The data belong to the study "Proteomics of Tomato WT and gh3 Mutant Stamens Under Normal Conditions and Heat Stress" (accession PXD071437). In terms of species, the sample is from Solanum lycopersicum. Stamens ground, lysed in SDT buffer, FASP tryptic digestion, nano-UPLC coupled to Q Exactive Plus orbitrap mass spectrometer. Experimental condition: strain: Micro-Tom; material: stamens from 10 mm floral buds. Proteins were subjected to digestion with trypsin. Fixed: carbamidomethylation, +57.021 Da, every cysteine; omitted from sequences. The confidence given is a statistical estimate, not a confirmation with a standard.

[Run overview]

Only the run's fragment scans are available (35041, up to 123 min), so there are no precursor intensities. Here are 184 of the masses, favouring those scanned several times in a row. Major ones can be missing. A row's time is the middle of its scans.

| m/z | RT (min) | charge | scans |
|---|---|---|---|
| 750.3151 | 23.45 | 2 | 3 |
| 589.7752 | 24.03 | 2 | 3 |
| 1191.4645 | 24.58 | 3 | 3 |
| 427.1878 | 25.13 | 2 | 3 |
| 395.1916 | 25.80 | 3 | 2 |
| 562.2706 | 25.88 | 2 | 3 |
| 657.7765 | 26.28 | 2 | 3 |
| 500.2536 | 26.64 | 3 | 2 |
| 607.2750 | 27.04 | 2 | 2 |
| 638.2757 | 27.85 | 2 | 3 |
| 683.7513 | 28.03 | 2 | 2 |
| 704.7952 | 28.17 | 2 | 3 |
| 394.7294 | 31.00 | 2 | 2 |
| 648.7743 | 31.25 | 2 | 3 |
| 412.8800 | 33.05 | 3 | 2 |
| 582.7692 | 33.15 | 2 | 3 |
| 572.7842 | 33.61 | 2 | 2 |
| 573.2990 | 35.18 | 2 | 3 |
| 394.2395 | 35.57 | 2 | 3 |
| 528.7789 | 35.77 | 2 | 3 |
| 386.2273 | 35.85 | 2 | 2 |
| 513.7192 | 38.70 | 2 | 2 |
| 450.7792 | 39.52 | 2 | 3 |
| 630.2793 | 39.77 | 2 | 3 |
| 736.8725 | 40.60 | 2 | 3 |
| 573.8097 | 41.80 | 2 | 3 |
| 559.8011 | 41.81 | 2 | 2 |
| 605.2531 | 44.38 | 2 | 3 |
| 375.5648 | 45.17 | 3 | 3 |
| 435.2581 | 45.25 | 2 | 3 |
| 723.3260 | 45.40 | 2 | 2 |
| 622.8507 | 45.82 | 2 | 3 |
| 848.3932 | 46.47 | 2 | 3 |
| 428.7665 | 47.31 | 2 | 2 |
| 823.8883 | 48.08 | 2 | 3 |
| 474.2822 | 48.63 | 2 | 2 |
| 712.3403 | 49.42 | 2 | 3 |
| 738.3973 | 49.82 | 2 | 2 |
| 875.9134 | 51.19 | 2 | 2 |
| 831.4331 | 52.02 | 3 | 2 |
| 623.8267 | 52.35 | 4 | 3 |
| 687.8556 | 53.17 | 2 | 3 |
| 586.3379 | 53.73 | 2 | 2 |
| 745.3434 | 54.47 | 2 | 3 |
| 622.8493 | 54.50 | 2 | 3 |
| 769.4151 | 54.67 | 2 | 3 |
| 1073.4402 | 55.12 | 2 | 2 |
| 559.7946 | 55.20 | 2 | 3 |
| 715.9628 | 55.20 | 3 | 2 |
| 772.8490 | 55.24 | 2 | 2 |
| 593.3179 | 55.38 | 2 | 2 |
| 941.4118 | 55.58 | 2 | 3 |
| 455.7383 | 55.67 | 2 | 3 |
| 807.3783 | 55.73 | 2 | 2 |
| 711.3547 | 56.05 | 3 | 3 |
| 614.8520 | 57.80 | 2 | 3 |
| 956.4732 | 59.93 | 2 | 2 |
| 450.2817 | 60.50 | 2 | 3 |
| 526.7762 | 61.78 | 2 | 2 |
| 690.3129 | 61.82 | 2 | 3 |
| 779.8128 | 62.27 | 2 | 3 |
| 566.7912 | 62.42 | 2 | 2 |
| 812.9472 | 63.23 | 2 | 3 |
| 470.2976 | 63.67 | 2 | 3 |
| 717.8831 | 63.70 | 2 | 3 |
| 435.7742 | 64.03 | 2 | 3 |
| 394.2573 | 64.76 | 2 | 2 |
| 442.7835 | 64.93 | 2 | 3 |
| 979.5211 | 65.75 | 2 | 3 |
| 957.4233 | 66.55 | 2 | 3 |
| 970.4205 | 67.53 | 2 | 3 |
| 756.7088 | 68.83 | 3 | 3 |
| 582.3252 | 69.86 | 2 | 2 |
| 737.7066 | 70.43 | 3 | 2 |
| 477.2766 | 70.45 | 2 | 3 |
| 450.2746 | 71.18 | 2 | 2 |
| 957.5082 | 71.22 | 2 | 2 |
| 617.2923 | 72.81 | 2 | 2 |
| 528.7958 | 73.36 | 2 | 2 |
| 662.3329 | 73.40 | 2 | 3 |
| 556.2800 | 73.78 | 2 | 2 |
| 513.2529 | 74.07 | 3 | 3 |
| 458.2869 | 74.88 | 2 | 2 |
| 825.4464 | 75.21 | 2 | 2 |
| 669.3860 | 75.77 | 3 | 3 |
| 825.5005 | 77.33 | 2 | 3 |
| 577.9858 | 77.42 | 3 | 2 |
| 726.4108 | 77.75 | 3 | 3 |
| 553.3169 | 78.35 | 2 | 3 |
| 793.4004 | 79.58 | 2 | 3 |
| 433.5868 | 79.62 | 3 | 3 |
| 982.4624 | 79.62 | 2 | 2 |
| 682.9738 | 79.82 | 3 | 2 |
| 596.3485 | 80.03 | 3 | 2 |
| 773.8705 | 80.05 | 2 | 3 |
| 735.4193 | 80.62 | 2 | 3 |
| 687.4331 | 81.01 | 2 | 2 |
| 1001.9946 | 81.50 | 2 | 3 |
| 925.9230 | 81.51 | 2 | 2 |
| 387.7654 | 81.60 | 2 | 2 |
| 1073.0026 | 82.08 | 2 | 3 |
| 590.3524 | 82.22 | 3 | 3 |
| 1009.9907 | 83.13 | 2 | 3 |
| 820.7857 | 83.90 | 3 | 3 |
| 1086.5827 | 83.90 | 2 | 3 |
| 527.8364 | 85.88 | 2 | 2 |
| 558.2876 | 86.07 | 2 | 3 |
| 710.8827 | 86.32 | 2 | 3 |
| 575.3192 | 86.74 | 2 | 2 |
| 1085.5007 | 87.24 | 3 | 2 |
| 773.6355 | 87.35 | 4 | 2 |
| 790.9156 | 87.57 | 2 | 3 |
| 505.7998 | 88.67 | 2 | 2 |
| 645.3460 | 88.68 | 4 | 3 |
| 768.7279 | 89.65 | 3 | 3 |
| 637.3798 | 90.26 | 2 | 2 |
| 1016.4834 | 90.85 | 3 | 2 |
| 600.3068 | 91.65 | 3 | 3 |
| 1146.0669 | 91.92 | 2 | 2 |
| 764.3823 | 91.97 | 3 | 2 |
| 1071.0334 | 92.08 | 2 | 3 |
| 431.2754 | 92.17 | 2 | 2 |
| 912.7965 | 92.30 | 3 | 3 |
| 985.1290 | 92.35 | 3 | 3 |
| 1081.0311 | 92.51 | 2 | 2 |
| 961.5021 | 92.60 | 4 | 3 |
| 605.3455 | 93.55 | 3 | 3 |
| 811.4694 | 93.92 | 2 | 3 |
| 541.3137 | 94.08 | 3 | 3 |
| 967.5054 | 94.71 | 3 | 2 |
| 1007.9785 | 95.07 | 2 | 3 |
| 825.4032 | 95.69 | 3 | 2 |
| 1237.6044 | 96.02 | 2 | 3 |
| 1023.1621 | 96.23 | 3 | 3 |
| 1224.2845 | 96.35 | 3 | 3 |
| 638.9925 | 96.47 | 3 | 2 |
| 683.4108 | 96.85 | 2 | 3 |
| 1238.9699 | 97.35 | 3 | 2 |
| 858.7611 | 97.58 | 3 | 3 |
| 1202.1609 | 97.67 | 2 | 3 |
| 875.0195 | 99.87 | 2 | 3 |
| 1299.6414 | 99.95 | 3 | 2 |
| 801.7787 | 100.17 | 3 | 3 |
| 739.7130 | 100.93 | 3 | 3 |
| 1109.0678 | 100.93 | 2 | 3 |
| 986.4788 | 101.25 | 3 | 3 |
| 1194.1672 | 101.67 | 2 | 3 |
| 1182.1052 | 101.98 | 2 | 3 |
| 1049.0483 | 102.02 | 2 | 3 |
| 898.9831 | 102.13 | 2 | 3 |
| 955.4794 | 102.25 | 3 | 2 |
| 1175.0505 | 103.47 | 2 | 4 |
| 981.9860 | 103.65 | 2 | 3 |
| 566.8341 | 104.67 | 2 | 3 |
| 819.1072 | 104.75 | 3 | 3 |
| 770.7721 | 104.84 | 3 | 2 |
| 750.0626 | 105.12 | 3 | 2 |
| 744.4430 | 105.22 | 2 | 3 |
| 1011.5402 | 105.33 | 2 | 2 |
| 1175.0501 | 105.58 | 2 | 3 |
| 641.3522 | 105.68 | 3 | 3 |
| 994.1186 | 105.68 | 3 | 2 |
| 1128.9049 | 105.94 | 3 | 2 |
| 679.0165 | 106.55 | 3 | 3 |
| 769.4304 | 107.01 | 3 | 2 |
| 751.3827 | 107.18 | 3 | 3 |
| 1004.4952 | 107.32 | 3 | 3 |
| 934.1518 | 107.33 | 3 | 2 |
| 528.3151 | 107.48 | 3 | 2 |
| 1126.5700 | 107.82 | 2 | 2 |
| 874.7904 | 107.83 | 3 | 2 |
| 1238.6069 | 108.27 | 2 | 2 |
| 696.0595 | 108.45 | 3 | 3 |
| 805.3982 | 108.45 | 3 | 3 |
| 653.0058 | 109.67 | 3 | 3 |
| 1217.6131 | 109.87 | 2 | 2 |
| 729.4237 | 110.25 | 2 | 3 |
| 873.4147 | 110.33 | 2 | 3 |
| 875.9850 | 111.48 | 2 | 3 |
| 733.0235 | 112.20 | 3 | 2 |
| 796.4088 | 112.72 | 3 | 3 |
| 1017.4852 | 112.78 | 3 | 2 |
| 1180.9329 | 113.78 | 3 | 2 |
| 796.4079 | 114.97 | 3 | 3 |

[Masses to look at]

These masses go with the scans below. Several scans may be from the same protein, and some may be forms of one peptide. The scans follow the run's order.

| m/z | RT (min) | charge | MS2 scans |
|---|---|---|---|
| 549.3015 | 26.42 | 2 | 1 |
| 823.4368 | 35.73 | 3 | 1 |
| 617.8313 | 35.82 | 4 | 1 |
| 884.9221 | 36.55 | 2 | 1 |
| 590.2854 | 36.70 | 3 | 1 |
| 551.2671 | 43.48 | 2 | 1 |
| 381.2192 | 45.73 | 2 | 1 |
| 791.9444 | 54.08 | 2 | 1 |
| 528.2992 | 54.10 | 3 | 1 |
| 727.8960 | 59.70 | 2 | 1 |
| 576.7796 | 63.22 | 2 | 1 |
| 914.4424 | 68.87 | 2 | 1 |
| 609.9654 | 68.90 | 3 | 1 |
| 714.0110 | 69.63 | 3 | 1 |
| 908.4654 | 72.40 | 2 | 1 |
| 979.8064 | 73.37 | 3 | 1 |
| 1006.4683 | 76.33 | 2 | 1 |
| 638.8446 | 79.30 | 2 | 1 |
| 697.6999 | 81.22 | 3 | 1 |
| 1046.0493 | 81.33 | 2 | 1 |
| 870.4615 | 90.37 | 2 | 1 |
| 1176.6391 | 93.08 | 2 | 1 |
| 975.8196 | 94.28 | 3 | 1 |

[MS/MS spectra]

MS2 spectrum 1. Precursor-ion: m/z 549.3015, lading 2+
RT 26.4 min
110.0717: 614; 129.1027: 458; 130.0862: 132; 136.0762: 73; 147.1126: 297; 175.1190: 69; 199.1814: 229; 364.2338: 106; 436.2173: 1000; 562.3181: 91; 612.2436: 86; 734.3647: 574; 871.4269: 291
Annotation: imm. H = 110.0717, y1-H2O = 129.1027, y1-NH3 = 130.0862, y1 = 147.1126, a2 = 199.1814, b3 = 364.2338, y9 2+ = 436.2173, y6 = 562.3181, y8 = 734.3647, y9 = 871.4269
Suggested sequence: IIHGDGASSIK 90%

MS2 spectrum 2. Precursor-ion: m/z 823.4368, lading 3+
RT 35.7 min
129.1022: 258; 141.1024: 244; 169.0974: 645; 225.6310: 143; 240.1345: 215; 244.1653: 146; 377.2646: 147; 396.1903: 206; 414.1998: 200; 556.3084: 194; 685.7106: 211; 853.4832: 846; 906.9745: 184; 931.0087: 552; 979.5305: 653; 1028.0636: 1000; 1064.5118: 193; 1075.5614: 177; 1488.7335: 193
Annotation: y1-H2O = 129.1022, a2 = 141.1024, b2 = 169.0974, b3 = 240.1345, y2 = 244.1653, b5-H2O = 396.1903, b5 = 414.1998, y5 = 556.3084, y8 = 853.4832, y17 2+ = 931.0087, y18 2+ = 979.5305, y19 2+ = 1028.0636
Suggested sequence: APASSPPPPKEEVAEKPVTPSQPK 90%

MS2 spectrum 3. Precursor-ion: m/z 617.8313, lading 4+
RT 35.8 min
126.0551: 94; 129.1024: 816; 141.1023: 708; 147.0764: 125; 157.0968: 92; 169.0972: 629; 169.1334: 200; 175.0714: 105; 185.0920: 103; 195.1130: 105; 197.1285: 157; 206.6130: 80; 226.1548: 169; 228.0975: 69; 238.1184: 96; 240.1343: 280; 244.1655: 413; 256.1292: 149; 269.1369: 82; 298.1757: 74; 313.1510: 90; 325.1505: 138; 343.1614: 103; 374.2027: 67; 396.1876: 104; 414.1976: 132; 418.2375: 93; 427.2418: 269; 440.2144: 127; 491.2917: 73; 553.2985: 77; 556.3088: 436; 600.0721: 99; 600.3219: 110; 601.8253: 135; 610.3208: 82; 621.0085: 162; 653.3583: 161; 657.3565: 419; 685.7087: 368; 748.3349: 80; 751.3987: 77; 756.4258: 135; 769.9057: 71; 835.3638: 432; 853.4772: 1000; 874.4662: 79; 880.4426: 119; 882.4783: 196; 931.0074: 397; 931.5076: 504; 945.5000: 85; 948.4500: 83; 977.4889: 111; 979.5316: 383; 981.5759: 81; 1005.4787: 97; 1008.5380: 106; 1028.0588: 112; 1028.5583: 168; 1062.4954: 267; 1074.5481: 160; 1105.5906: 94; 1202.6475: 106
Same neutral mass as scan 2, at another charge and at about the same time. Shared peaks include that scan's b3, b5, y2, y5, y8, y17 2+, y18 2+ and y19 2+.
Annotation: y1-H2O = 129.1024, a2 = 141.1023, internal SP-CO = 157.0968, b2 = 169.0972, internal PV-CO = 169.1334, internal SP = 185.0920, internal PP = 195.1130, internal PV = 197.1285, y2-H2O = 226.1548, internal PAS-H2O = 238.1184, b3 = 240.1343, y2 = 244.1655, internal PAS = 256.1292, internal PVT = 298.1757, internal PSQ = 313.1510, internal PASS = 343.1614, b5-H2O = 396.1876, b5 = 414.1976, y8-H2O 2+ = 418.2375, y8 2+ = 427.2418, internal PASSP = 440.2144, y9 2+ = 491.2917, y5 = 556.3088, y23 4+ = 600.0721, y23 4+ 13C = 600.3219, internal PVTPSQ = 610.3208, y17 3+ = 621.0085, y18 3+ = 653.3583, y6 = 657.3565, y19 3+ = 685.7087, y7 = 756.4258, y14 2+ = 769.9057, y8 = 853.4772, y16 2+ = 882.4783, y17 2+ = 931.0074, y17 2+ 13C = 931.5076, y18 2+ = 979.5316, y9 = 981.5759, y19 2+ = 1028.0588, y19 2+ 13C = 1028.5583
Suggested sequence: APASSPPPPKEEVAEKPVTPSQPK 99%
Likely also present: SSGGLSEDEIDK, charge 2, m/z 618.78; its peaks: b2 = 175.0714, y6 = 748.3349, y7 = 835.3638, y8 = 948.4500, y9 = 1005.4787, y10 = 1062.4954

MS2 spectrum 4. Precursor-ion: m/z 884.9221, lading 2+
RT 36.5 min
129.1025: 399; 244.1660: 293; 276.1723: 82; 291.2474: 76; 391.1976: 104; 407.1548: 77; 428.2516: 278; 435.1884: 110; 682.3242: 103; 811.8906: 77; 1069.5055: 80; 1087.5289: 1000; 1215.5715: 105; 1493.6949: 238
Annotation: y1-H2O = 129.1025, y2 = 244.1660, b2 = 276.1723, b3 = 391.1976, internal DYQ = 407.1548, y4 = 428.2516, b5 = 682.3242, y11-H2O = 1069.5055, y11 = 1087.5289, y12 = 1215.5715, y14 = 1493.6949
Suggested sequence: FKDYQPSTSDATPSPK 90%

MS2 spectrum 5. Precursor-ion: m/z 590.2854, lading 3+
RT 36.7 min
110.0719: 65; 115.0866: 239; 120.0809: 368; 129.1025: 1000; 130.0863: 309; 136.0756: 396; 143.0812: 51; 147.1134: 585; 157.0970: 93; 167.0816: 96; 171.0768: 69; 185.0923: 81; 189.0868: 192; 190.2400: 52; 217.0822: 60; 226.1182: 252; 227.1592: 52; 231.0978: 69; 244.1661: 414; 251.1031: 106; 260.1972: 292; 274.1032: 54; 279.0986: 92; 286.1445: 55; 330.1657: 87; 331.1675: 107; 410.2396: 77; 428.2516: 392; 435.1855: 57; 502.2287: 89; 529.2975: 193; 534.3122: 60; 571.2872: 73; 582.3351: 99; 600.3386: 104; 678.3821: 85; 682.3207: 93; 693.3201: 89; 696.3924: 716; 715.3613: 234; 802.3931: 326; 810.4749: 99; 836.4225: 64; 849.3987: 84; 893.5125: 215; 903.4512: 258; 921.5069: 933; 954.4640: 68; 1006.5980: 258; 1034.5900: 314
The same neutral mass as scan 4, in a different charge state and at about the same time. The peaks in common include that scan's b5, y2 and y4.
Annotation: imm. F = 120.0809, y1-H2O = 129.1025, y1-NH3 = 130.0863, imm. Y = 136.0756, y1 = 147.1134, y3-H2O 2+ = 157.0970, y2 = 244.1661, internal SDA = 274.1032, y4-H2O = 410.2396, y4 = 428.2516, y5 = 529.2975, y6-H2O = 582.3351, y6 = 600.3386, b5 = 682.3207, y7 = 715.3613, y8 = 802.3931, y9 = 903.4512
Suggested sequence: FKDYQPSTSDATPSPK 99%

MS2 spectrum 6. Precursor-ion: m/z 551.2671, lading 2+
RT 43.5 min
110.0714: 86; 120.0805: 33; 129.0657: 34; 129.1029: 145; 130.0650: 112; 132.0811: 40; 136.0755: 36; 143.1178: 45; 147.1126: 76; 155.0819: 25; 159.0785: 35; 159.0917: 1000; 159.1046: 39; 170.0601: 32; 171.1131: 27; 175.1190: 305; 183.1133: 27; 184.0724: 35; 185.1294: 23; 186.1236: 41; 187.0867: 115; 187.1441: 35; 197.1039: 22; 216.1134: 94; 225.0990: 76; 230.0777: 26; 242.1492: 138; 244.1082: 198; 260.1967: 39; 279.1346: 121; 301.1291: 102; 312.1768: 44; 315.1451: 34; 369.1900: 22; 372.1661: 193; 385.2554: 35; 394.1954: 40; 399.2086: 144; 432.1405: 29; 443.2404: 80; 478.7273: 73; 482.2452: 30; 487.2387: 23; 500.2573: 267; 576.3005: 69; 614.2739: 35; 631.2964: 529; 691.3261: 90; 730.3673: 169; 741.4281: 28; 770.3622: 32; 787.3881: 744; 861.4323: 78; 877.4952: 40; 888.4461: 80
Annotation: imm. H = 110.0714, b2 = 129.0657, imm. W = 159.0917, y1 = 175.1190, internal SH-CO = 197.1039, internal GW-CO = 216.1134, internal SH = 225.0990, internal GW = 244.1082, internal GWG = 301.1291, y2 = 312.1768, b3 = 315.1451, b4 = 372.1661, y7 2+ = 394.1954, y3 = 399.2086, y8-NH3 2+ = 478.7273, y4-H2O = 482.2452, y8 2+ = 487.2387, y4 = 500.2573, y5-NH3 = 614.2739, y5 = 631.2964, y6 = 730.3673, y7-NH3 = 770.3622, y7 = 787.3881
Suggested sequence: AGWGVMTSHR 99%

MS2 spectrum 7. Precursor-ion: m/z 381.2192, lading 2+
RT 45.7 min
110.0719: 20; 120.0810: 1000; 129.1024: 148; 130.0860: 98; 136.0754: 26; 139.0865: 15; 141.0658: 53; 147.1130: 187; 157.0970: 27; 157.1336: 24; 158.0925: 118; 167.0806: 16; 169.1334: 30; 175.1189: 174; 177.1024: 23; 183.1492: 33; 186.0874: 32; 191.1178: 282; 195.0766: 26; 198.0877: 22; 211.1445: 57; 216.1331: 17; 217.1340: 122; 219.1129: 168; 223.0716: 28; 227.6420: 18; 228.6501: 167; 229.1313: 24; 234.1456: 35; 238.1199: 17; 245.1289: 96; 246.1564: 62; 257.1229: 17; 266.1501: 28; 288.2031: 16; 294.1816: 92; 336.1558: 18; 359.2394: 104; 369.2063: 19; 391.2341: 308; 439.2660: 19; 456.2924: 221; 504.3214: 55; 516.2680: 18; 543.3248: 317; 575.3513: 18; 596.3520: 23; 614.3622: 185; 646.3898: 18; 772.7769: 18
Annotation: imm. F = 120.0810, y1-NH3 = 158.0925, y1 = 175.1189, internal PL-CO = 183.1492, a2 = 191.1178, internal PL = 211.1445, b2 = 219.1129, y4 2+ = 228.6501, y2-NH3 = 229.1313, y2 = 246.1564, y3 = 359.2394, y4-NH3 = 439.2660, y4 = 456.2924, y5 = 543.3248, y6-H2O = 596.3520, y6 = 614.3622
Suggested sequence: FASPLAR 99%

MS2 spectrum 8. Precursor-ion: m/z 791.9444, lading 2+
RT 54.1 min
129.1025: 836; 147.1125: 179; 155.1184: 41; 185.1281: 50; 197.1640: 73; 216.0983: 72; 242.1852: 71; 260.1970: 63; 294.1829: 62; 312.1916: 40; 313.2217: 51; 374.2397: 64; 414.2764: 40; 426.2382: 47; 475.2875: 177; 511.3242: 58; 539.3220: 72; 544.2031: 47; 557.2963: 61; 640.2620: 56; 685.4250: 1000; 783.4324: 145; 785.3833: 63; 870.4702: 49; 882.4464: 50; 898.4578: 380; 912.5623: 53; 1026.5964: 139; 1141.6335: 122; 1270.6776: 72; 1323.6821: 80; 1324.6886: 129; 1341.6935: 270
Annotation: y1-H2O = 129.1025, y1 = 147.1125, internal IA = 185.1281, internal TN = 216.0983, b2 = 242.1852, y2 = 260.1970, internal PLT-H2O = 294.1829, internal PLT = 312.1916, b3 = 313.2217, y3 = 374.2397, internal PLTN = 426.2382, y4 = 475.2875, internal PLTNI = 539.3220, b5 = 557.2963, y6 = 685.4250, prec-NH3 2+ = 783.4324, b7 = 785.3833, a8 = 870.4702, b8 = 898.4578, y8 = 912.5623, y9 = 1026.5964, y10 = 1141.6335, y11 = 1270.6776, b12 = 1323.6821, y12-NH3 = 1324.6886, y12 = 1341.6935
Suggested sequence: KIAEDNNIPLTNIK 99%

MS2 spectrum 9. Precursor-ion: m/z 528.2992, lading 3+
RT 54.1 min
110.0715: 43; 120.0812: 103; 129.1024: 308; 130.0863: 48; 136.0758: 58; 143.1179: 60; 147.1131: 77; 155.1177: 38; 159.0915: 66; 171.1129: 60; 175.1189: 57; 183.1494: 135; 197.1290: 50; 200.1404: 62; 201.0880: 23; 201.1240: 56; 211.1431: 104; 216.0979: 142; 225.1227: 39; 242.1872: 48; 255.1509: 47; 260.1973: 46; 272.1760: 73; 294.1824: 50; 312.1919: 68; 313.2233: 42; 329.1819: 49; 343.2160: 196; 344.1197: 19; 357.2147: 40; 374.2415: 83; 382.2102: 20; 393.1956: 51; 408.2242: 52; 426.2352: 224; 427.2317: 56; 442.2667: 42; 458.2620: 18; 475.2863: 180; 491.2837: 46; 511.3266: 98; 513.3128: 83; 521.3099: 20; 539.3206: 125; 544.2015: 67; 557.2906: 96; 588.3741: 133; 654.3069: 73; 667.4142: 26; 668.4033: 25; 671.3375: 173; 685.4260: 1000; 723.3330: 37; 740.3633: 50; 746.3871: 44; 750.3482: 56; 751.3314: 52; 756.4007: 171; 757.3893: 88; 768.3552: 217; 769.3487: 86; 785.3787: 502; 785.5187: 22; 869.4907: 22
The same neutral mass as scan 8, at another charge and at about the same time. The peaks in common include scan 8's b3, b5, b7, y1, y2, y3, y4 and y6.
Annotation: y1-H2O = 129.1024, y1-NH3 = 130.0863, y1 = 147.1131, internal IP-CO = 183.1494, internal AE = 201.0880, internal IP = 211.1431, internal TN = 216.0979, b2 = 242.1872, y2 = 260.1973, internal PLT-H2O = 294.1824, internal PLT = 312.1919, b3 = 313.2233, internal LTN = 329.1819, y6 2+ = 343.2160, internal DNN = 344.1197, y3-NH3 = 357.2147, y3 = 374.2415, b7 2+ = 393.1956, internal PLTN = 426.2352, b4 = 442.2667, y4-NH3 = 458.2620, y4 = 475.2863, internal PLTNI = 539.3206, b5 = 557.2906, y5 = 588.3741, b6-NH3 = 654.3069, y6-H2O = 667.4142, y6-NH3 = 668.4033, b6 = 671.3375, y6 = 685.4260, a7 = 757.3893, b7-NH3 = 768.3552, b7 = 785.3787
Suggested sequence: KIAEDNNIPLTNIK 99%

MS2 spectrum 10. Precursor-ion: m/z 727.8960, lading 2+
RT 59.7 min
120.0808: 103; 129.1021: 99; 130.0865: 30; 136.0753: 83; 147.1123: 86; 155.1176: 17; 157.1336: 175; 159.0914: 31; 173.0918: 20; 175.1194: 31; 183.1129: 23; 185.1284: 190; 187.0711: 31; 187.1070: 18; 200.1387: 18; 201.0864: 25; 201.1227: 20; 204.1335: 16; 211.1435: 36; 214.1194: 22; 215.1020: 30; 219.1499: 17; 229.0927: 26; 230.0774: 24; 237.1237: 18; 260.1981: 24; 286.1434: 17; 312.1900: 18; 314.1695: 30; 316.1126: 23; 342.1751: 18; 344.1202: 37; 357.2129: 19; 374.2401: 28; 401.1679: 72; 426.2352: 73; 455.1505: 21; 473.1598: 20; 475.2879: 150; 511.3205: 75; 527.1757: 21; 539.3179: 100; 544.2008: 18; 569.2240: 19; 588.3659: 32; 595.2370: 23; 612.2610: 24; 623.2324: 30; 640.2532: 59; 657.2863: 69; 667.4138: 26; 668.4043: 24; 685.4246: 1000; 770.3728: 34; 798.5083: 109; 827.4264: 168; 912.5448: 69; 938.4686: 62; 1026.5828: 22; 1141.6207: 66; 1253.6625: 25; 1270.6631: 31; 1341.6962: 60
Compared with scan 8, this peptide measures about 128.10 Da lighter. Recurring here: that scan's y3, y4, y6, y8, y9, y10, y11 and y12. Shifted by that mass: scan 8's b3 to 185.1284 (b2 here), b7 to 657.2863 (b6 here), b8 to 770.3728 (b7 here).
Annotation: y1-H2O = 129.1021, y1-NH3 = 130.0865, y1 = 147.1123, a2 = 157.1336, internal AE-CO = 173.0918, b2 = 185.1284, internal AE = 201.0864, internal IP = 211.1435, internal NN = 229.0927, internal DN = 230.0774, y2 = 260.1981, internal PLT = 312.1900, b3 = 314.1695, internal AED = 316.1126, internal NNI = 342.1751, internal DNN = 344.1202, y3-NH3 = 357.2129, y3 = 374.2401, internal PLTN = 426.2352, internal EDNN = 473.1598, y4 = 475.2879, internal PLTNI = 539.3179, y5 = 588.3659, b6-NH3 = 640.2532, b6 = 657.2863, y6-H2O = 667.4138, y6-NH3 = 668.4043, y6 = 685.4246, b7 = 770.3728, y7 = 798.5083, y8 = 912.5448, y9 = 1026.5828, y10 = 1141.6207, y11 = 1270.6631, y12 = 1341.6962
Suggested sequence: IAEDNNIPLTNIK 99%

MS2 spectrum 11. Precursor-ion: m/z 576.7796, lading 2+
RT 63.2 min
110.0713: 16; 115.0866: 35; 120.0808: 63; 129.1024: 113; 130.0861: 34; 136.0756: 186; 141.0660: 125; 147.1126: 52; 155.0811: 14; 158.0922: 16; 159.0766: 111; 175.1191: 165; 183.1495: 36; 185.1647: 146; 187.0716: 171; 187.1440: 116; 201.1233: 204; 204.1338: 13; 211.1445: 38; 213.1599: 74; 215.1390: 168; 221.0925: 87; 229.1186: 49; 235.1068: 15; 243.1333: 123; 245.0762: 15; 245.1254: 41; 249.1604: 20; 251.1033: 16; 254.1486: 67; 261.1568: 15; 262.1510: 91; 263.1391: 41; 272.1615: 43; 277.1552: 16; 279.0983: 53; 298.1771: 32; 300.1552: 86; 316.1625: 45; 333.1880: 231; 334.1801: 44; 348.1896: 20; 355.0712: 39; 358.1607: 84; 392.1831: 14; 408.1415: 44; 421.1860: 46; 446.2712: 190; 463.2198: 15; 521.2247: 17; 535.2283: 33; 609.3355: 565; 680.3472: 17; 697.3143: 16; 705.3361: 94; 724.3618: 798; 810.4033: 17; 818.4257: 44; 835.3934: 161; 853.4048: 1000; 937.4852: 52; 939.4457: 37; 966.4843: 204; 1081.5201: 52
Annotation: imm. Y = 136.0756, y1-NH3 = 158.0922, a2 = 159.0766, y1 = 175.1191, b2 = 187.0716, internal DI-CO = 201.1233, internal IE-CO = 215.1390, internal DI = 229.1186, internal IE = 243.1333, internal ED = 245.0762, y2-NH3 = 245.1254, internal YL-CO = 249.1604, internal DY-CO = 251.1033, y2 = 262.1510, a3 = 272.1615, internal YL = 277.1552, internal DY = 279.0983, b3 = 300.1552, y3-NH3 = 316.1625, y3 = 333.1880, internal YLA = 348.1896, internal DIE = 358.1607, internal DYL = 392.1831, internal EDY = 408.1415, y4 = 446.2712, internal DYLA = 463.2198, internal IEDY = 521.2247, y5 = 609.3355, y6 = 724.3618, y7-H2O = 835.3934, y7 = 853.4048, y8 = 966.4843, y9 = 1081.5201
Suggested sequence: ADIEDYLASR 99%

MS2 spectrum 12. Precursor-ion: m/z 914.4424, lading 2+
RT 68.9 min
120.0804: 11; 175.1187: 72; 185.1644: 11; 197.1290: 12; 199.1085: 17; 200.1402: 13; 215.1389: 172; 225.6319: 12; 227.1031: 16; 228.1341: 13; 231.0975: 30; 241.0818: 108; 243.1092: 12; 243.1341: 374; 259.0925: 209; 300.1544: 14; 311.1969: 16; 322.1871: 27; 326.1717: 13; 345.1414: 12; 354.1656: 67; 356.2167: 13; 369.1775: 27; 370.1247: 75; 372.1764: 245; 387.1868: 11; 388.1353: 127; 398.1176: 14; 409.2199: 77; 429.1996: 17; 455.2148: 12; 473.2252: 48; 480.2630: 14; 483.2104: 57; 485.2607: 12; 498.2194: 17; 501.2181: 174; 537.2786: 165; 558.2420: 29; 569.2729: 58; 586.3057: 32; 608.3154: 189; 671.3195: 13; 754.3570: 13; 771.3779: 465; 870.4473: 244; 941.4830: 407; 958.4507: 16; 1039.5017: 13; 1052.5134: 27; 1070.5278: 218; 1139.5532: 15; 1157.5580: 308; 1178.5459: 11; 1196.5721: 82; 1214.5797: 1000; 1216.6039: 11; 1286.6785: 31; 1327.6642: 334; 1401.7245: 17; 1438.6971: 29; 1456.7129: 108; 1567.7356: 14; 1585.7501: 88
Annotation: imm. F = 120.0804, y1 = 175.1187, a2 = 215.1389, internal EE-CO = 231.0975, internal EE-H2O = 241.0818, b2 = 243.1341, internal EE = 259.0925, internal ELG = 300.1544, y2 = 322.1871, internal GSEA = 345.1414, b3-H2O = 354.1656, internal EEE-H2O = 370.1247, b3 = 372.1764, internal ELGS = 387.1868, internal EEE = 388.1353, y3 = 409.2199, internal EELG = 429.1996, a4 = 473.2252, b4-H2O = 483.2104, b4 = 501.2181, y5 = 537.2786, y6 = 608.3154, b6 = 671.3195, y7-NH3 = 754.3570, y7 = 771.3779, y8 = 870.4473, y9 = 941.4830, b10-H2O = 1039.5017, y10-H2O = 1052.5134, y10 = 1070.5278, y11-H2O = 1139.5532, y11 = 1157.5580, y12-H2O = 1196.5721, y12 = 1214.5797, y13 = 1327.6642, y14-H2O = 1438.6971, y14 = 1456.7129, y15-H2O = 1567.7356, y15 = 1585.7501
Suggested sequence: IEEELGSEAVYAGASFR 99%

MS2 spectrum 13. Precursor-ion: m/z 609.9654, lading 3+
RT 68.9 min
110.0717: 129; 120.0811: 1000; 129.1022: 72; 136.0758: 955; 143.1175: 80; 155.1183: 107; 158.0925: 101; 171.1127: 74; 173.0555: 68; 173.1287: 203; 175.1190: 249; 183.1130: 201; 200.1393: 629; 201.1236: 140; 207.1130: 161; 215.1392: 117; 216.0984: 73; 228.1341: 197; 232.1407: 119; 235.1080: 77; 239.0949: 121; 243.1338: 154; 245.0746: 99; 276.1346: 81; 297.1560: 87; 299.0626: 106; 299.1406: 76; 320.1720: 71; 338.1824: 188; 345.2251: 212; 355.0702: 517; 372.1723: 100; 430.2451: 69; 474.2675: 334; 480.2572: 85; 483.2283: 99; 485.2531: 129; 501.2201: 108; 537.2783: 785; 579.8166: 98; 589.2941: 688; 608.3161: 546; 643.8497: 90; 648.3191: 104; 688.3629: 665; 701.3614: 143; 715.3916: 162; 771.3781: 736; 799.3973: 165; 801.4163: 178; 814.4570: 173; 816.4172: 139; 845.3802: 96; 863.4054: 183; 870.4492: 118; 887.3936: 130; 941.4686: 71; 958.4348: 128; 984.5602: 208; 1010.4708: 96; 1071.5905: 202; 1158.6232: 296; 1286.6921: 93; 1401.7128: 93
The same neutral mass as scan 12, in a different charge state and at about the same time. The peaks in common include scan 12's b2, b3, b4, y1, y5, y6, y7 and y8.
Annotation: imm. F = 120.0811, imm. Y = 136.0758, y1-NH3 = 158.0925, y1 = 175.1190, a2 = 215.1392, internal GAS = 216.0984, b2 = 243.1338, b3 = 372.1723, y4 = 480.2572, b4 = 501.2201, y5 = 537.2783, y6 = 608.3161, y7 = 771.3781, y8 = 870.4492, b8 = 887.3936, b9 = 958.4348
Suggested sequence: IEEELGSEAVYAGASFR 99%

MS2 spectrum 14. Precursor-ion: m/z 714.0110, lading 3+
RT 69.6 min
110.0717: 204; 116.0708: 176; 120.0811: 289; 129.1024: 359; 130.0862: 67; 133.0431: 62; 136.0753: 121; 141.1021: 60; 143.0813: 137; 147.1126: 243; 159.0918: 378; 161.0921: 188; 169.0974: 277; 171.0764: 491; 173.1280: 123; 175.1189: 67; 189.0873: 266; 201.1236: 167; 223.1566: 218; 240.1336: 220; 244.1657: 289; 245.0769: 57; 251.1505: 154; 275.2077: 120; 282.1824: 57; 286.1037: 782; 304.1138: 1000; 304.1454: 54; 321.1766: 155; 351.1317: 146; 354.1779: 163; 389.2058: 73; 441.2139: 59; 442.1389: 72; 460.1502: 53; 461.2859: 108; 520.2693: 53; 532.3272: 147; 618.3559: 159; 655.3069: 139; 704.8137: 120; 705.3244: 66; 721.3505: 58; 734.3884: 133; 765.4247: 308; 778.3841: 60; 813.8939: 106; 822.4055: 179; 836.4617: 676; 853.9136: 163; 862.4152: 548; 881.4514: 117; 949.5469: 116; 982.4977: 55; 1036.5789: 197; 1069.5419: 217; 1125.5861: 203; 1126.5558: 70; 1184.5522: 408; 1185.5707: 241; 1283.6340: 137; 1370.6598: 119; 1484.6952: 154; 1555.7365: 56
Annotation: imm. F = 120.0811, y1-H2O = 129.1024, y1-NH3 = 130.0862, internal PA-CO = 141.1021, internal AA = 143.0813, y1 = 147.1126, imm. W = 159.0918, a2 = 161.0921, internal PA = 169.0974, b2-H2O = 171.0764, b2 = 189.0873, internal PAA = 240.1336, y2 = 275.2077, internal LPA = 282.1824, b3-H2O = 286.1037, b3 = 304.1138, internal PAAN = 354.1779, y3 = 461.2859, y4 = 532.3272, y6 = 734.3884, y14 2+ = 778.3841, y15 2+ = 813.8939, y16-NH3 2+ = 853.9136, y16 2+ = 862.4152, y7 = 881.4514, y8 = 982.4977, y9 = 1069.5419, y10 = 1184.5522, y11 = 1283.6340, y12 = 1370.6598, y13 = 1484.6952, y14 = 1555.7365
Suggested sequence: STDLPAANSVDSTFSDAWKK 99%

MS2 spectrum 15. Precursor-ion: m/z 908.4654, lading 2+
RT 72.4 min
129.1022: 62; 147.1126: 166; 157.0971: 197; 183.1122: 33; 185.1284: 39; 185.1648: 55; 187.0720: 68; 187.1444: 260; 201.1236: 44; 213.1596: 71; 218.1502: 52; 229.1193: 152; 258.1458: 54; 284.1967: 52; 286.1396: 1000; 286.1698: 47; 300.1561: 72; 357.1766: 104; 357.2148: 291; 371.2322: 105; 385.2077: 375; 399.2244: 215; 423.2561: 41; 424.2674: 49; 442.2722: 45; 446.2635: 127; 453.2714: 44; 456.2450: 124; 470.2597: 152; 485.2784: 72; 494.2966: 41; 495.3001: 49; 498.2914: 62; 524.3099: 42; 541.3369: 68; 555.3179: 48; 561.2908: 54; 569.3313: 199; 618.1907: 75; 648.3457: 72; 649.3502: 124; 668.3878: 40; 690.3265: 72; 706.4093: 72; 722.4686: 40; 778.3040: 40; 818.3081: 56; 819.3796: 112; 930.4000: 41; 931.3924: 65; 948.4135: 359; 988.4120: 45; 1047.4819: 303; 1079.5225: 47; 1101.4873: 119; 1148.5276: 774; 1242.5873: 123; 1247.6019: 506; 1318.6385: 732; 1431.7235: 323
Annotation: a2 = 129.1022, y1 = 147.1126, b2 = 157.0971, internal IA = 185.1284, internal VI-CO = 185.1648, internal GE = 187.0720, y2-NH3 = 201.1236, internal VI = 213.1596, y2 = 218.1502, internal EV = 229.1193, a3 = 258.1458, internal VIA = 284.1967, b3 = 286.1396, internal DIA = 300.1561, a4 = 357.2148, b4 = 385.2077, internal GEVI = 399.2244, y4 = 446.2635, b5 = 498.2914, a6 = 541.3369, y5 = 561.2908, b6 = 569.3313, y6 = 690.3265, y7 = 819.3796, y8-H2O = 930.4000, y8-NH3 = 931.3924, y8 = 948.4135, y9 = 1047.4819, y10 = 1148.5276, y11 = 1247.6019, y12 = 1318.6385, y13 = 1431.7235
Suggested sequence: VGEVIAVTVEEEDDIAK 99%

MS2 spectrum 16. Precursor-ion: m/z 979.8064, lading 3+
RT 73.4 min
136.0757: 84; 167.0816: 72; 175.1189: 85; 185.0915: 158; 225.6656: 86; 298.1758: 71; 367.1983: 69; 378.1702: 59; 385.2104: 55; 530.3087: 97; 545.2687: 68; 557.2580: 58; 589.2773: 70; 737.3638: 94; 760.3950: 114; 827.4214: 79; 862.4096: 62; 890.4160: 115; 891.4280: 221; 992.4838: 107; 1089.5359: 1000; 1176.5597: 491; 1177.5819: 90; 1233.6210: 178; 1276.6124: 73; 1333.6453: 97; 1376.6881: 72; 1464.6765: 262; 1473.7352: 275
Annotation: internal PS-H2O = 167.0816, y1 = 175.1189, internal PS = 185.0915, internal PSL = 298.1758, internal PSLS = 385.2104, y5 = 530.3087, y10 2+ = 545.2687, b6-H2O = 557.2580, y14 2+ = 737.3638, y7 = 760.3950, y8 = 891.4280, y9 = 992.4838, y10 = 1089.5359, y11 = 1176.5597, b12 = 1276.6124, b13 = 1333.6453, y13 = 1376.6881, b14 = 1464.6765, y14 = 1473.7352
Suggested sequence: STASDLPPHQEIGMPSLSPTMTEGNIAR 90%

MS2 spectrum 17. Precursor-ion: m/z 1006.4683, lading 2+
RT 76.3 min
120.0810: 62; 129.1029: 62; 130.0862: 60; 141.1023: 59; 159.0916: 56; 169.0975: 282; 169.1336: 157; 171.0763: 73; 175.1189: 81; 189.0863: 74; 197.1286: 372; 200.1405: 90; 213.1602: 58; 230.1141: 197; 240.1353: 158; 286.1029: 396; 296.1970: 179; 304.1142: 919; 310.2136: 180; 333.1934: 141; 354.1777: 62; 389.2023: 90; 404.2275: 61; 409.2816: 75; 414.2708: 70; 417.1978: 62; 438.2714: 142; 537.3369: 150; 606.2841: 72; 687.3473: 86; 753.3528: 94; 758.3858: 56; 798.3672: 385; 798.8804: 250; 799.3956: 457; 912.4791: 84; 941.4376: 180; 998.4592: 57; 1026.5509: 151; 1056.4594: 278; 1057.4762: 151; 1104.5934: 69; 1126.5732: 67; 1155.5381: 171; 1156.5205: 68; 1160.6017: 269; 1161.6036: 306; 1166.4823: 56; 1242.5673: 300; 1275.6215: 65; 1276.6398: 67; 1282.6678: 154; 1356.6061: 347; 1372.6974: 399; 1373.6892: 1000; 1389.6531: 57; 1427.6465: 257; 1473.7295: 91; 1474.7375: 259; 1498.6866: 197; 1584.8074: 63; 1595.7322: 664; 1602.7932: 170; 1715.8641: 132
Compared with scan 14, this peptide measures about 128.09 Da lighter. The peaks in common include that scan's b2 and b3. Moved by the same mass: that scan's y3 to 333.1934 (y2 here), y4 to 404.2275 (y3 here), y6 to 606.2841 (y5 here), y7 to 753.3528 (y6 here), y9 to 941.4376 (y8 here).
Annotation: imm. F = 120.0810, y1-H2O = 129.1029, y1-NH3 = 130.0862, internal PA-CO = 141.1023, imm. W = 159.0916, internal PA = 169.0975, b2-H2O = 171.0763, b2 = 189.0863, internal PAA = 240.1353, b3-H2O = 286.1029, b3 = 304.1142, y2 = 333.1934, internal PAAN = 354.1777, a4 = 389.2023, y3 = 404.2275, b4 = 417.1978, y5 = 606.2841, y6 = 753.3528, y15 2+ = 798.3672, y8 = 941.4376, y9 = 1056.4594, y10 = 1155.5381, y11 = 1242.5673, y12 = 1356.6061, y13 = 1427.6465, y14 = 1498.6866, y15 = 1595.7322
Suggested sequence: STDLPAANSVDSTFSDAWK 99%

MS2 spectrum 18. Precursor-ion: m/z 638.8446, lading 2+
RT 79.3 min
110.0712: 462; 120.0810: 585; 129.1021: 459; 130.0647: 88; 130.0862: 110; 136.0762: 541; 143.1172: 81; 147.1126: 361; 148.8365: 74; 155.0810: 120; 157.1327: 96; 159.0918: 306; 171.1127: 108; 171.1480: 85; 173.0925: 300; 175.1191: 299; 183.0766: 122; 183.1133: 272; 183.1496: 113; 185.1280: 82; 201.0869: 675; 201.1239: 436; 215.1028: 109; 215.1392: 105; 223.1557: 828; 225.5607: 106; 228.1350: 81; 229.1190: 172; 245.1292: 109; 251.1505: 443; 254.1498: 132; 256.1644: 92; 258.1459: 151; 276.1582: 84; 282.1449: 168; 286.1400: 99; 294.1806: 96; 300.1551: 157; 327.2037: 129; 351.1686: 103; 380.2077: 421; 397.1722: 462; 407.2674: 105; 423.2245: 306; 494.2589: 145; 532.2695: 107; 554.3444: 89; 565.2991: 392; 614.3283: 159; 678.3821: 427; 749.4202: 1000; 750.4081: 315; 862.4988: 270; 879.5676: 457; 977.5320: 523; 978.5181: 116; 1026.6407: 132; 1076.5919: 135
Annotation: imm. F = 120.0810, y1-H2O = 129.1021, y1-NH3 = 130.0862, internal AV-CO = 143.1172, y1 = 147.1126, internal IA-CO = 157.1327, internal AV = 171.1127, a2 = 173.0925, b2-H2O = 183.0766, internal IA = 185.1280, b2 = 201.0869, internal DI-CO = 201.1239, internal VD = 215.1028, internal DI = 229.1190, internal AIA = 256.1644, y2-H2O = 258.1459, y2 = 276.1582, b3-H2O = 282.1449, internal AVD = 286.1400, b3 = 300.1551, internal AIAA = 327.2037, b4-H2O = 397.1722, y3 = 423.2245, y4 = 494.2589, y5 = 565.2991, y6 = 678.3821, y7 = 749.4202, y8 = 862.4988, y9 = 977.5320, y10 = 1076.5919
Suggested sequence: EAVDIAIAAFEK 99%

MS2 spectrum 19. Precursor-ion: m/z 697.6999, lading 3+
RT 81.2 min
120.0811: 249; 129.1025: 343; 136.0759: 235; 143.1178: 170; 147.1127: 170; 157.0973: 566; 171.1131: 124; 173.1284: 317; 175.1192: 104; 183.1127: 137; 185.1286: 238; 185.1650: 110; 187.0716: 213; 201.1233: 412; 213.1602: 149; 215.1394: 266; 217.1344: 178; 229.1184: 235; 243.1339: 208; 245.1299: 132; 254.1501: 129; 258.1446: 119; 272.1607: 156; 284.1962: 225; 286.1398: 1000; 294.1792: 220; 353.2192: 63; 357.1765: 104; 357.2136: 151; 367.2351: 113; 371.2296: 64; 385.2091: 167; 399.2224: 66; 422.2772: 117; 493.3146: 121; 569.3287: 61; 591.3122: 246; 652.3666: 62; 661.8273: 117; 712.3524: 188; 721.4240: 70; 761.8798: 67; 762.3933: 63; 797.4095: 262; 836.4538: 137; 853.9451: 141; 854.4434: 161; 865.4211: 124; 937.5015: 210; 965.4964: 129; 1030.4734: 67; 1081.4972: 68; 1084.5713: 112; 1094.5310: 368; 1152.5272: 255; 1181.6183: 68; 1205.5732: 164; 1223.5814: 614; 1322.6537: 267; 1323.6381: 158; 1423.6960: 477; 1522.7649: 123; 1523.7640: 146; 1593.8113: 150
Against scan 15, the neutral mass is about 275.16 Da heavier. Shared peaks include scan 15's b2, b3, b4, b6 and y1. Shifted by that mass: that scan's y2 to 493.3146 (y4 here), y4 to 721.4240 (y6 here), y5 to 836.4538 (y7 here), y6 to 965.4964 (y8 here), y7 to 1094.5310 (y9 here).
Annotation: imm. F = 120.0811, a2 = 129.1025, internal AV-CO = 143.1178, y1 = 147.1127, b2 = 157.0973, internal AV = 171.1131, internal VT-CO = 173.1284, internal VT-H2O = 183.1127, internal IA = 185.1286, internal VI-CO = 185.1650, internal GE = 187.0716, internal VT = 201.1233, internal VI = 213.1602, internal EV = 229.1184, internal AVT-H2O = 254.1501, a3 = 258.1446, internal AVT = 272.1607, internal VIA = 284.1962, b3 = 286.1398, y2 = 294.1792, a4 = 357.2136, internal AVTV = 371.2296, b4 = 385.2091, internal GEVI = 399.2224, y3 = 422.2772, y4 = 493.3146, b6 = 569.3287, y11 2+ = 661.8273, y12 2+ = 712.3524, y6 = 721.4240, y13 2+ = 761.8798, y14 2+ = 797.4095, y7 = 836.4538, y15 2+ = 853.9451, y15 2+ 13C = 854.4434, y8 = 965.4964, y9 = 1094.5310, y10-H2O = 1205.5732, y10 = 1223.5814, y11 = 1322.6537, y12 = 1423.6960, y13 = 1522.7649, y13 13C = 1523.7640, y14 = 1593.8113
Suggested sequence: VGEVIAVTVEEEDDIAKFK 99%

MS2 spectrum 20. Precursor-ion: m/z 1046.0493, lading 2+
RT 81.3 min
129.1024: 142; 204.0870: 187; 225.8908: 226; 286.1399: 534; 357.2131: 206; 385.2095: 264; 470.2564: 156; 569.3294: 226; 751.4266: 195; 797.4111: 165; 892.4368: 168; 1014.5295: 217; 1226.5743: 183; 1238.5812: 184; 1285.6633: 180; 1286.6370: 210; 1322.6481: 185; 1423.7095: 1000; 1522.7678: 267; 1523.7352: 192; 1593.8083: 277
Same neutral mass as scan 19, at another charge and at about the same time. Shared peaks include scan 19's b3, b4, b6, y11, y12, y13, y14 and y14 2+.
Annotation: a2 = 129.1024, b3 = 286.1399, a4 = 357.2131, b4 = 385.2095, b6 = 569.3294, b8-H2O = 751.4266, y14 2+ = 797.4111, y11 = 1322.6481, y12 = 1423.7095, y13 = 1522.7678, y14 = 1593.8083
Suggested sequence: VGEVIAVTVEEEDDIAKFK 90%

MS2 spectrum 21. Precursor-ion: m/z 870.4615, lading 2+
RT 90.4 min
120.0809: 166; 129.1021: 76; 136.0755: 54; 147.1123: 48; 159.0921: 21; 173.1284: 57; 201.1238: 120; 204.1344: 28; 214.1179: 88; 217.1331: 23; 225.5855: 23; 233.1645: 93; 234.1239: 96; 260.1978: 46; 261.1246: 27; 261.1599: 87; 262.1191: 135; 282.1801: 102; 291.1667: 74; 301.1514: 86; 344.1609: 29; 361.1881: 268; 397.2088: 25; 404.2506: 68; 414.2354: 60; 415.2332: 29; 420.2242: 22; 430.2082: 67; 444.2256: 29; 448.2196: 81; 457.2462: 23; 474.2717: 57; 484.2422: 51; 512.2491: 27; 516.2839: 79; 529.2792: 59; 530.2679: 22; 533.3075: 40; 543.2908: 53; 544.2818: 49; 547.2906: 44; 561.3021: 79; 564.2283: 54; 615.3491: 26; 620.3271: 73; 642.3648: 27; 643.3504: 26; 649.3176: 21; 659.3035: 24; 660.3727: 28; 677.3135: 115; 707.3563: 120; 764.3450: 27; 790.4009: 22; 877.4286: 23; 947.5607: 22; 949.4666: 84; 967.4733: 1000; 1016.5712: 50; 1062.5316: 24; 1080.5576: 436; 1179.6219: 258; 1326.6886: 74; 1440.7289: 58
Annotation: imm. F = 120.0809, y1-H2O = 129.1021, imm. Y = 136.0755, y1 = 147.1123, a2 = 173.1284, b2 = 201.1238, y2 = 204.1344, internal VN = 214.1179, internal NF-CO = 234.1239, internal PY = 261.1246, internal NF = 262.1191, b3-H2O = 282.1801, y3 = 291.1667, internal SVN = 301.1514, internal VNF = 361.1881, b4-NH3 = 397.2088, y4 = 404.2506, b4 = 414.2354, internal SVNF = 448.2196, internal NFVL = 474.2717, y9 2+ = 484.2422, a5 = 533.3075, b5-H2O = 543.2908, b5-NH3 = 544.2818, b5 = 561.3021, internal PYSSE = 564.2283, y6 = 620.3271, b6-H2O = 642.3648, b6-NH3 = 643.3504, b6 = 660.3727, internal PYSSEL = 677.3135, y7 = 707.3563, y9-H2O = 949.4666, y9 = 967.4733, y10 = 1080.5576, y11 = 1179.6219, y12 = 1326.6886, y13 = 1440.7289
Suggested sequence: LSVNFVLPYSSELSGK 99%

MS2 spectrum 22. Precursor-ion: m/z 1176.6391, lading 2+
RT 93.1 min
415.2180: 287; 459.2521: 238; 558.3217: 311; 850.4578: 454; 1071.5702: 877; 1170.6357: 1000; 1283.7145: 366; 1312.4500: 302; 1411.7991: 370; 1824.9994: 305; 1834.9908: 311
Annotation: b4 = 415.2180, y4 = 459.2521, y5 = 558.3217, y10 = 1071.5702, y11 = 1170.6357, y12 = 1283.7145, y13 = 1411.7991, y17 = 1824.9994
Suggested sequence: LTAEIGEQVQIVGDDLLVTNPK 90%

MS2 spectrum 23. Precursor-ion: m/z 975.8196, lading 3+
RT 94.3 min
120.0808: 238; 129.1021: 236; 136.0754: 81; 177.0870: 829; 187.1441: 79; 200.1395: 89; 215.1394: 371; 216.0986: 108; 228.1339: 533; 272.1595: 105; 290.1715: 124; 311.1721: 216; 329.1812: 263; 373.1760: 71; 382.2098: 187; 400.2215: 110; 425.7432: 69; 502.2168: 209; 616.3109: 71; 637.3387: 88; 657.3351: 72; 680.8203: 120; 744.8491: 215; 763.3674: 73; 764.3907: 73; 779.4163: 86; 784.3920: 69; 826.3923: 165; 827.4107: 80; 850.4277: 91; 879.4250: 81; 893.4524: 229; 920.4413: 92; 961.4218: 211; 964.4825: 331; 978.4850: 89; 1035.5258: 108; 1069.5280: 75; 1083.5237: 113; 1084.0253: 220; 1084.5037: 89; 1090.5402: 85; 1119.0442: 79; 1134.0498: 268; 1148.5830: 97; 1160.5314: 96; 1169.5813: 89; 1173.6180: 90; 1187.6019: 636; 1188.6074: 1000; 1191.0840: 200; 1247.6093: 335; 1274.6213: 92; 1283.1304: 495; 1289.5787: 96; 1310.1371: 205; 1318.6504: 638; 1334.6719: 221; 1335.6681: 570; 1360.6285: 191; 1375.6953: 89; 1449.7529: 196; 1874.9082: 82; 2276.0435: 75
Annotation: y2 = 177.0870, internal LT-CO = 187.1441, a2 = 200.1395, internal LT = 215.1394, internal NT = 216.0986, b2 = 228.1339, y3-H2O = 272.1595, y3 = 290.1715, b3-H2O = 311.1721, b3 = 329.1812, b4-H2O = 382.2098, b4 = 400.2215, internal DEEK = 502.2168, b13 2+ = 680.8203, b14 2+ = 744.8491, b17 2+ = 879.4250, b9 = 961.4218, b22 2+ = 1134.0498, b11 = 1160.5314, y23 2+ = 1169.5813, b24 2+ = 1247.6093, b25-NH3 2+ = 1274.6213, b25 2+ = 1283.1304, b12 = 1289.5787, b26-NH3 2+ = 1310.1371, b26 2+ = 1318.6504, b13 = 1360.6285
Suggested sequence: LNTASTDEEKAEAQIGVDVHSALNAALTG 98%

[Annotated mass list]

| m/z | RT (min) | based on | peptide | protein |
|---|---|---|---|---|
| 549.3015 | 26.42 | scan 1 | IIHGDGASSIK | Acetyltransferase component of pyruvate dehydrogenase complex (A0A3Q7H441) |
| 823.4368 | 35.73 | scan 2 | APASSPPPPKEEVAEKPVTPSQPK | Acetyltransferase component of pyruvate dehydrogenase complex (A0A3Q7H441) |
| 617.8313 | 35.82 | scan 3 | APASSPPPPKEEVAEKPVTPSQPK | Acetyltransferase component of pyruvate dehydrogenase complex (A0A3Q7H441) |
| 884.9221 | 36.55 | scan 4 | FKDYQPSTSDATPSPK | Acetyltransferase component of pyruvate dehydrogenase complex (A0A3Q7H441) |
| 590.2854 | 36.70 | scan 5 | FKDYQPSTSDATPSPK | Acetyltransferase component of pyruvate dehydrogenase complex (A0A3Q7H441) |
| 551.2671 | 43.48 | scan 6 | AGWGVMTSHR | PGH1 |
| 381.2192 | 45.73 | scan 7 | FASPLAR | Acetyltransferase component of pyruvate dehydrogenase complex (A0A3Q7H441) |
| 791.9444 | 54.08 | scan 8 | KIAEDNNIPLTNIK | Acetyltransferase component of pyruvate dehydrogenase complex (A0A3Q7H441) |
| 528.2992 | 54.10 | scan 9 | KIAEDNNIPLTNIK | Acetyltransferase component of pyruvate dehydrogenase complex (A0A3Q7H441) |
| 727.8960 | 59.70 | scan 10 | IAEDNNIPLTNIK | Acetyltransferase component of pyruvate dehydrogenase complex (A0A3Q7H441) |
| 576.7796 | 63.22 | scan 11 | ADIEDYLASR | Acetyltransferase component of pyruvate dehydrogenase complex (A0A3Q7H441) |
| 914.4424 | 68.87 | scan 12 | IEEELGSEAVYAGASFR | PGH1 |
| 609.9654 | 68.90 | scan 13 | IEEELGSEAVYAGASFR | PGH1 |
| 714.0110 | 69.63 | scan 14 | STDLPAANSVDSTFSDAWKK | ATP synthase subunit delta', mitochondrial (A0A3Q7FP12) |
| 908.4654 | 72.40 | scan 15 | VGEVIAVTVEEEDDIAK | Acetyltransferase component of pyruvate dehydrogenase complex (A0A3Q7H441) |
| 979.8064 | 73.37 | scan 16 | STASDLPPHQEIGMPSLSPTMTEGNIAR | Acetyltransferase component of pyruvate dehydrogenase complex (A0A3Q7H441) |
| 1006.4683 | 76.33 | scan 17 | STDLPAANSVDSTFSDAWK | ATP synthase subunit delta', mitochondrial (A0A3Q7FP12) |
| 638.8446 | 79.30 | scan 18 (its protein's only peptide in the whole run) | EAVDIAIAAFEK | Dynein light chain (A0A3Q7EFV3) (rests on one peptide) |
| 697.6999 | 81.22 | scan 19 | VGEVIAVTVEEEDDIAKFK | Acetyltransferase component of pyruvate dehydrogenase complex (A0A3Q7H441) |
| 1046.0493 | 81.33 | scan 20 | VGEVIAVTVEEEDDIAKFK | Acetyltransferase component of pyruvate dehydrogenase complex (A0A3Q7H441) |
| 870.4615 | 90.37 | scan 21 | LSVNFVLPYSSELSGK | ATP synthase subunit delta', mitochondrial (A0A3Q7FP12) |
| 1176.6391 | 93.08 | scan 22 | LTAEIGEQVQIVGDDLLVTNPK | PGH1 |
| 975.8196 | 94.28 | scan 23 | LNTASTDEEKAEAQIGVDVHSALNAALTG | ATP synthase subunit delta', mitochondrial (A0A3Q7FP12) |

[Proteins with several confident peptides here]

- Scans 1, 2, 3, 4, 5, 7, 8, 9, 10, 11, 15, 16, 19 and 20: 10 peptides of Acetyltransferase component of pyruvate dehydrogenase complex (LOC101244498, A0A3Q7H441). These scans cover residues 123-150, 188-255, 266-286 and 297-306 of its 553 residues.
- Scans 6, 12, 13 and 22: 3 peptides of Enolase (PGH1, P26300). These scans cover residues 314-335, 372-381 and 422-438 of its 444 residues.
- Scans 14, 17, 21 and 23: 4 peptides of ATP synthase subunit delta', mitochondrial (LOC101248556, A0A3Q7FP12). These scans cover residues 22-41, 70-85 and 172-200 of its 200 residues.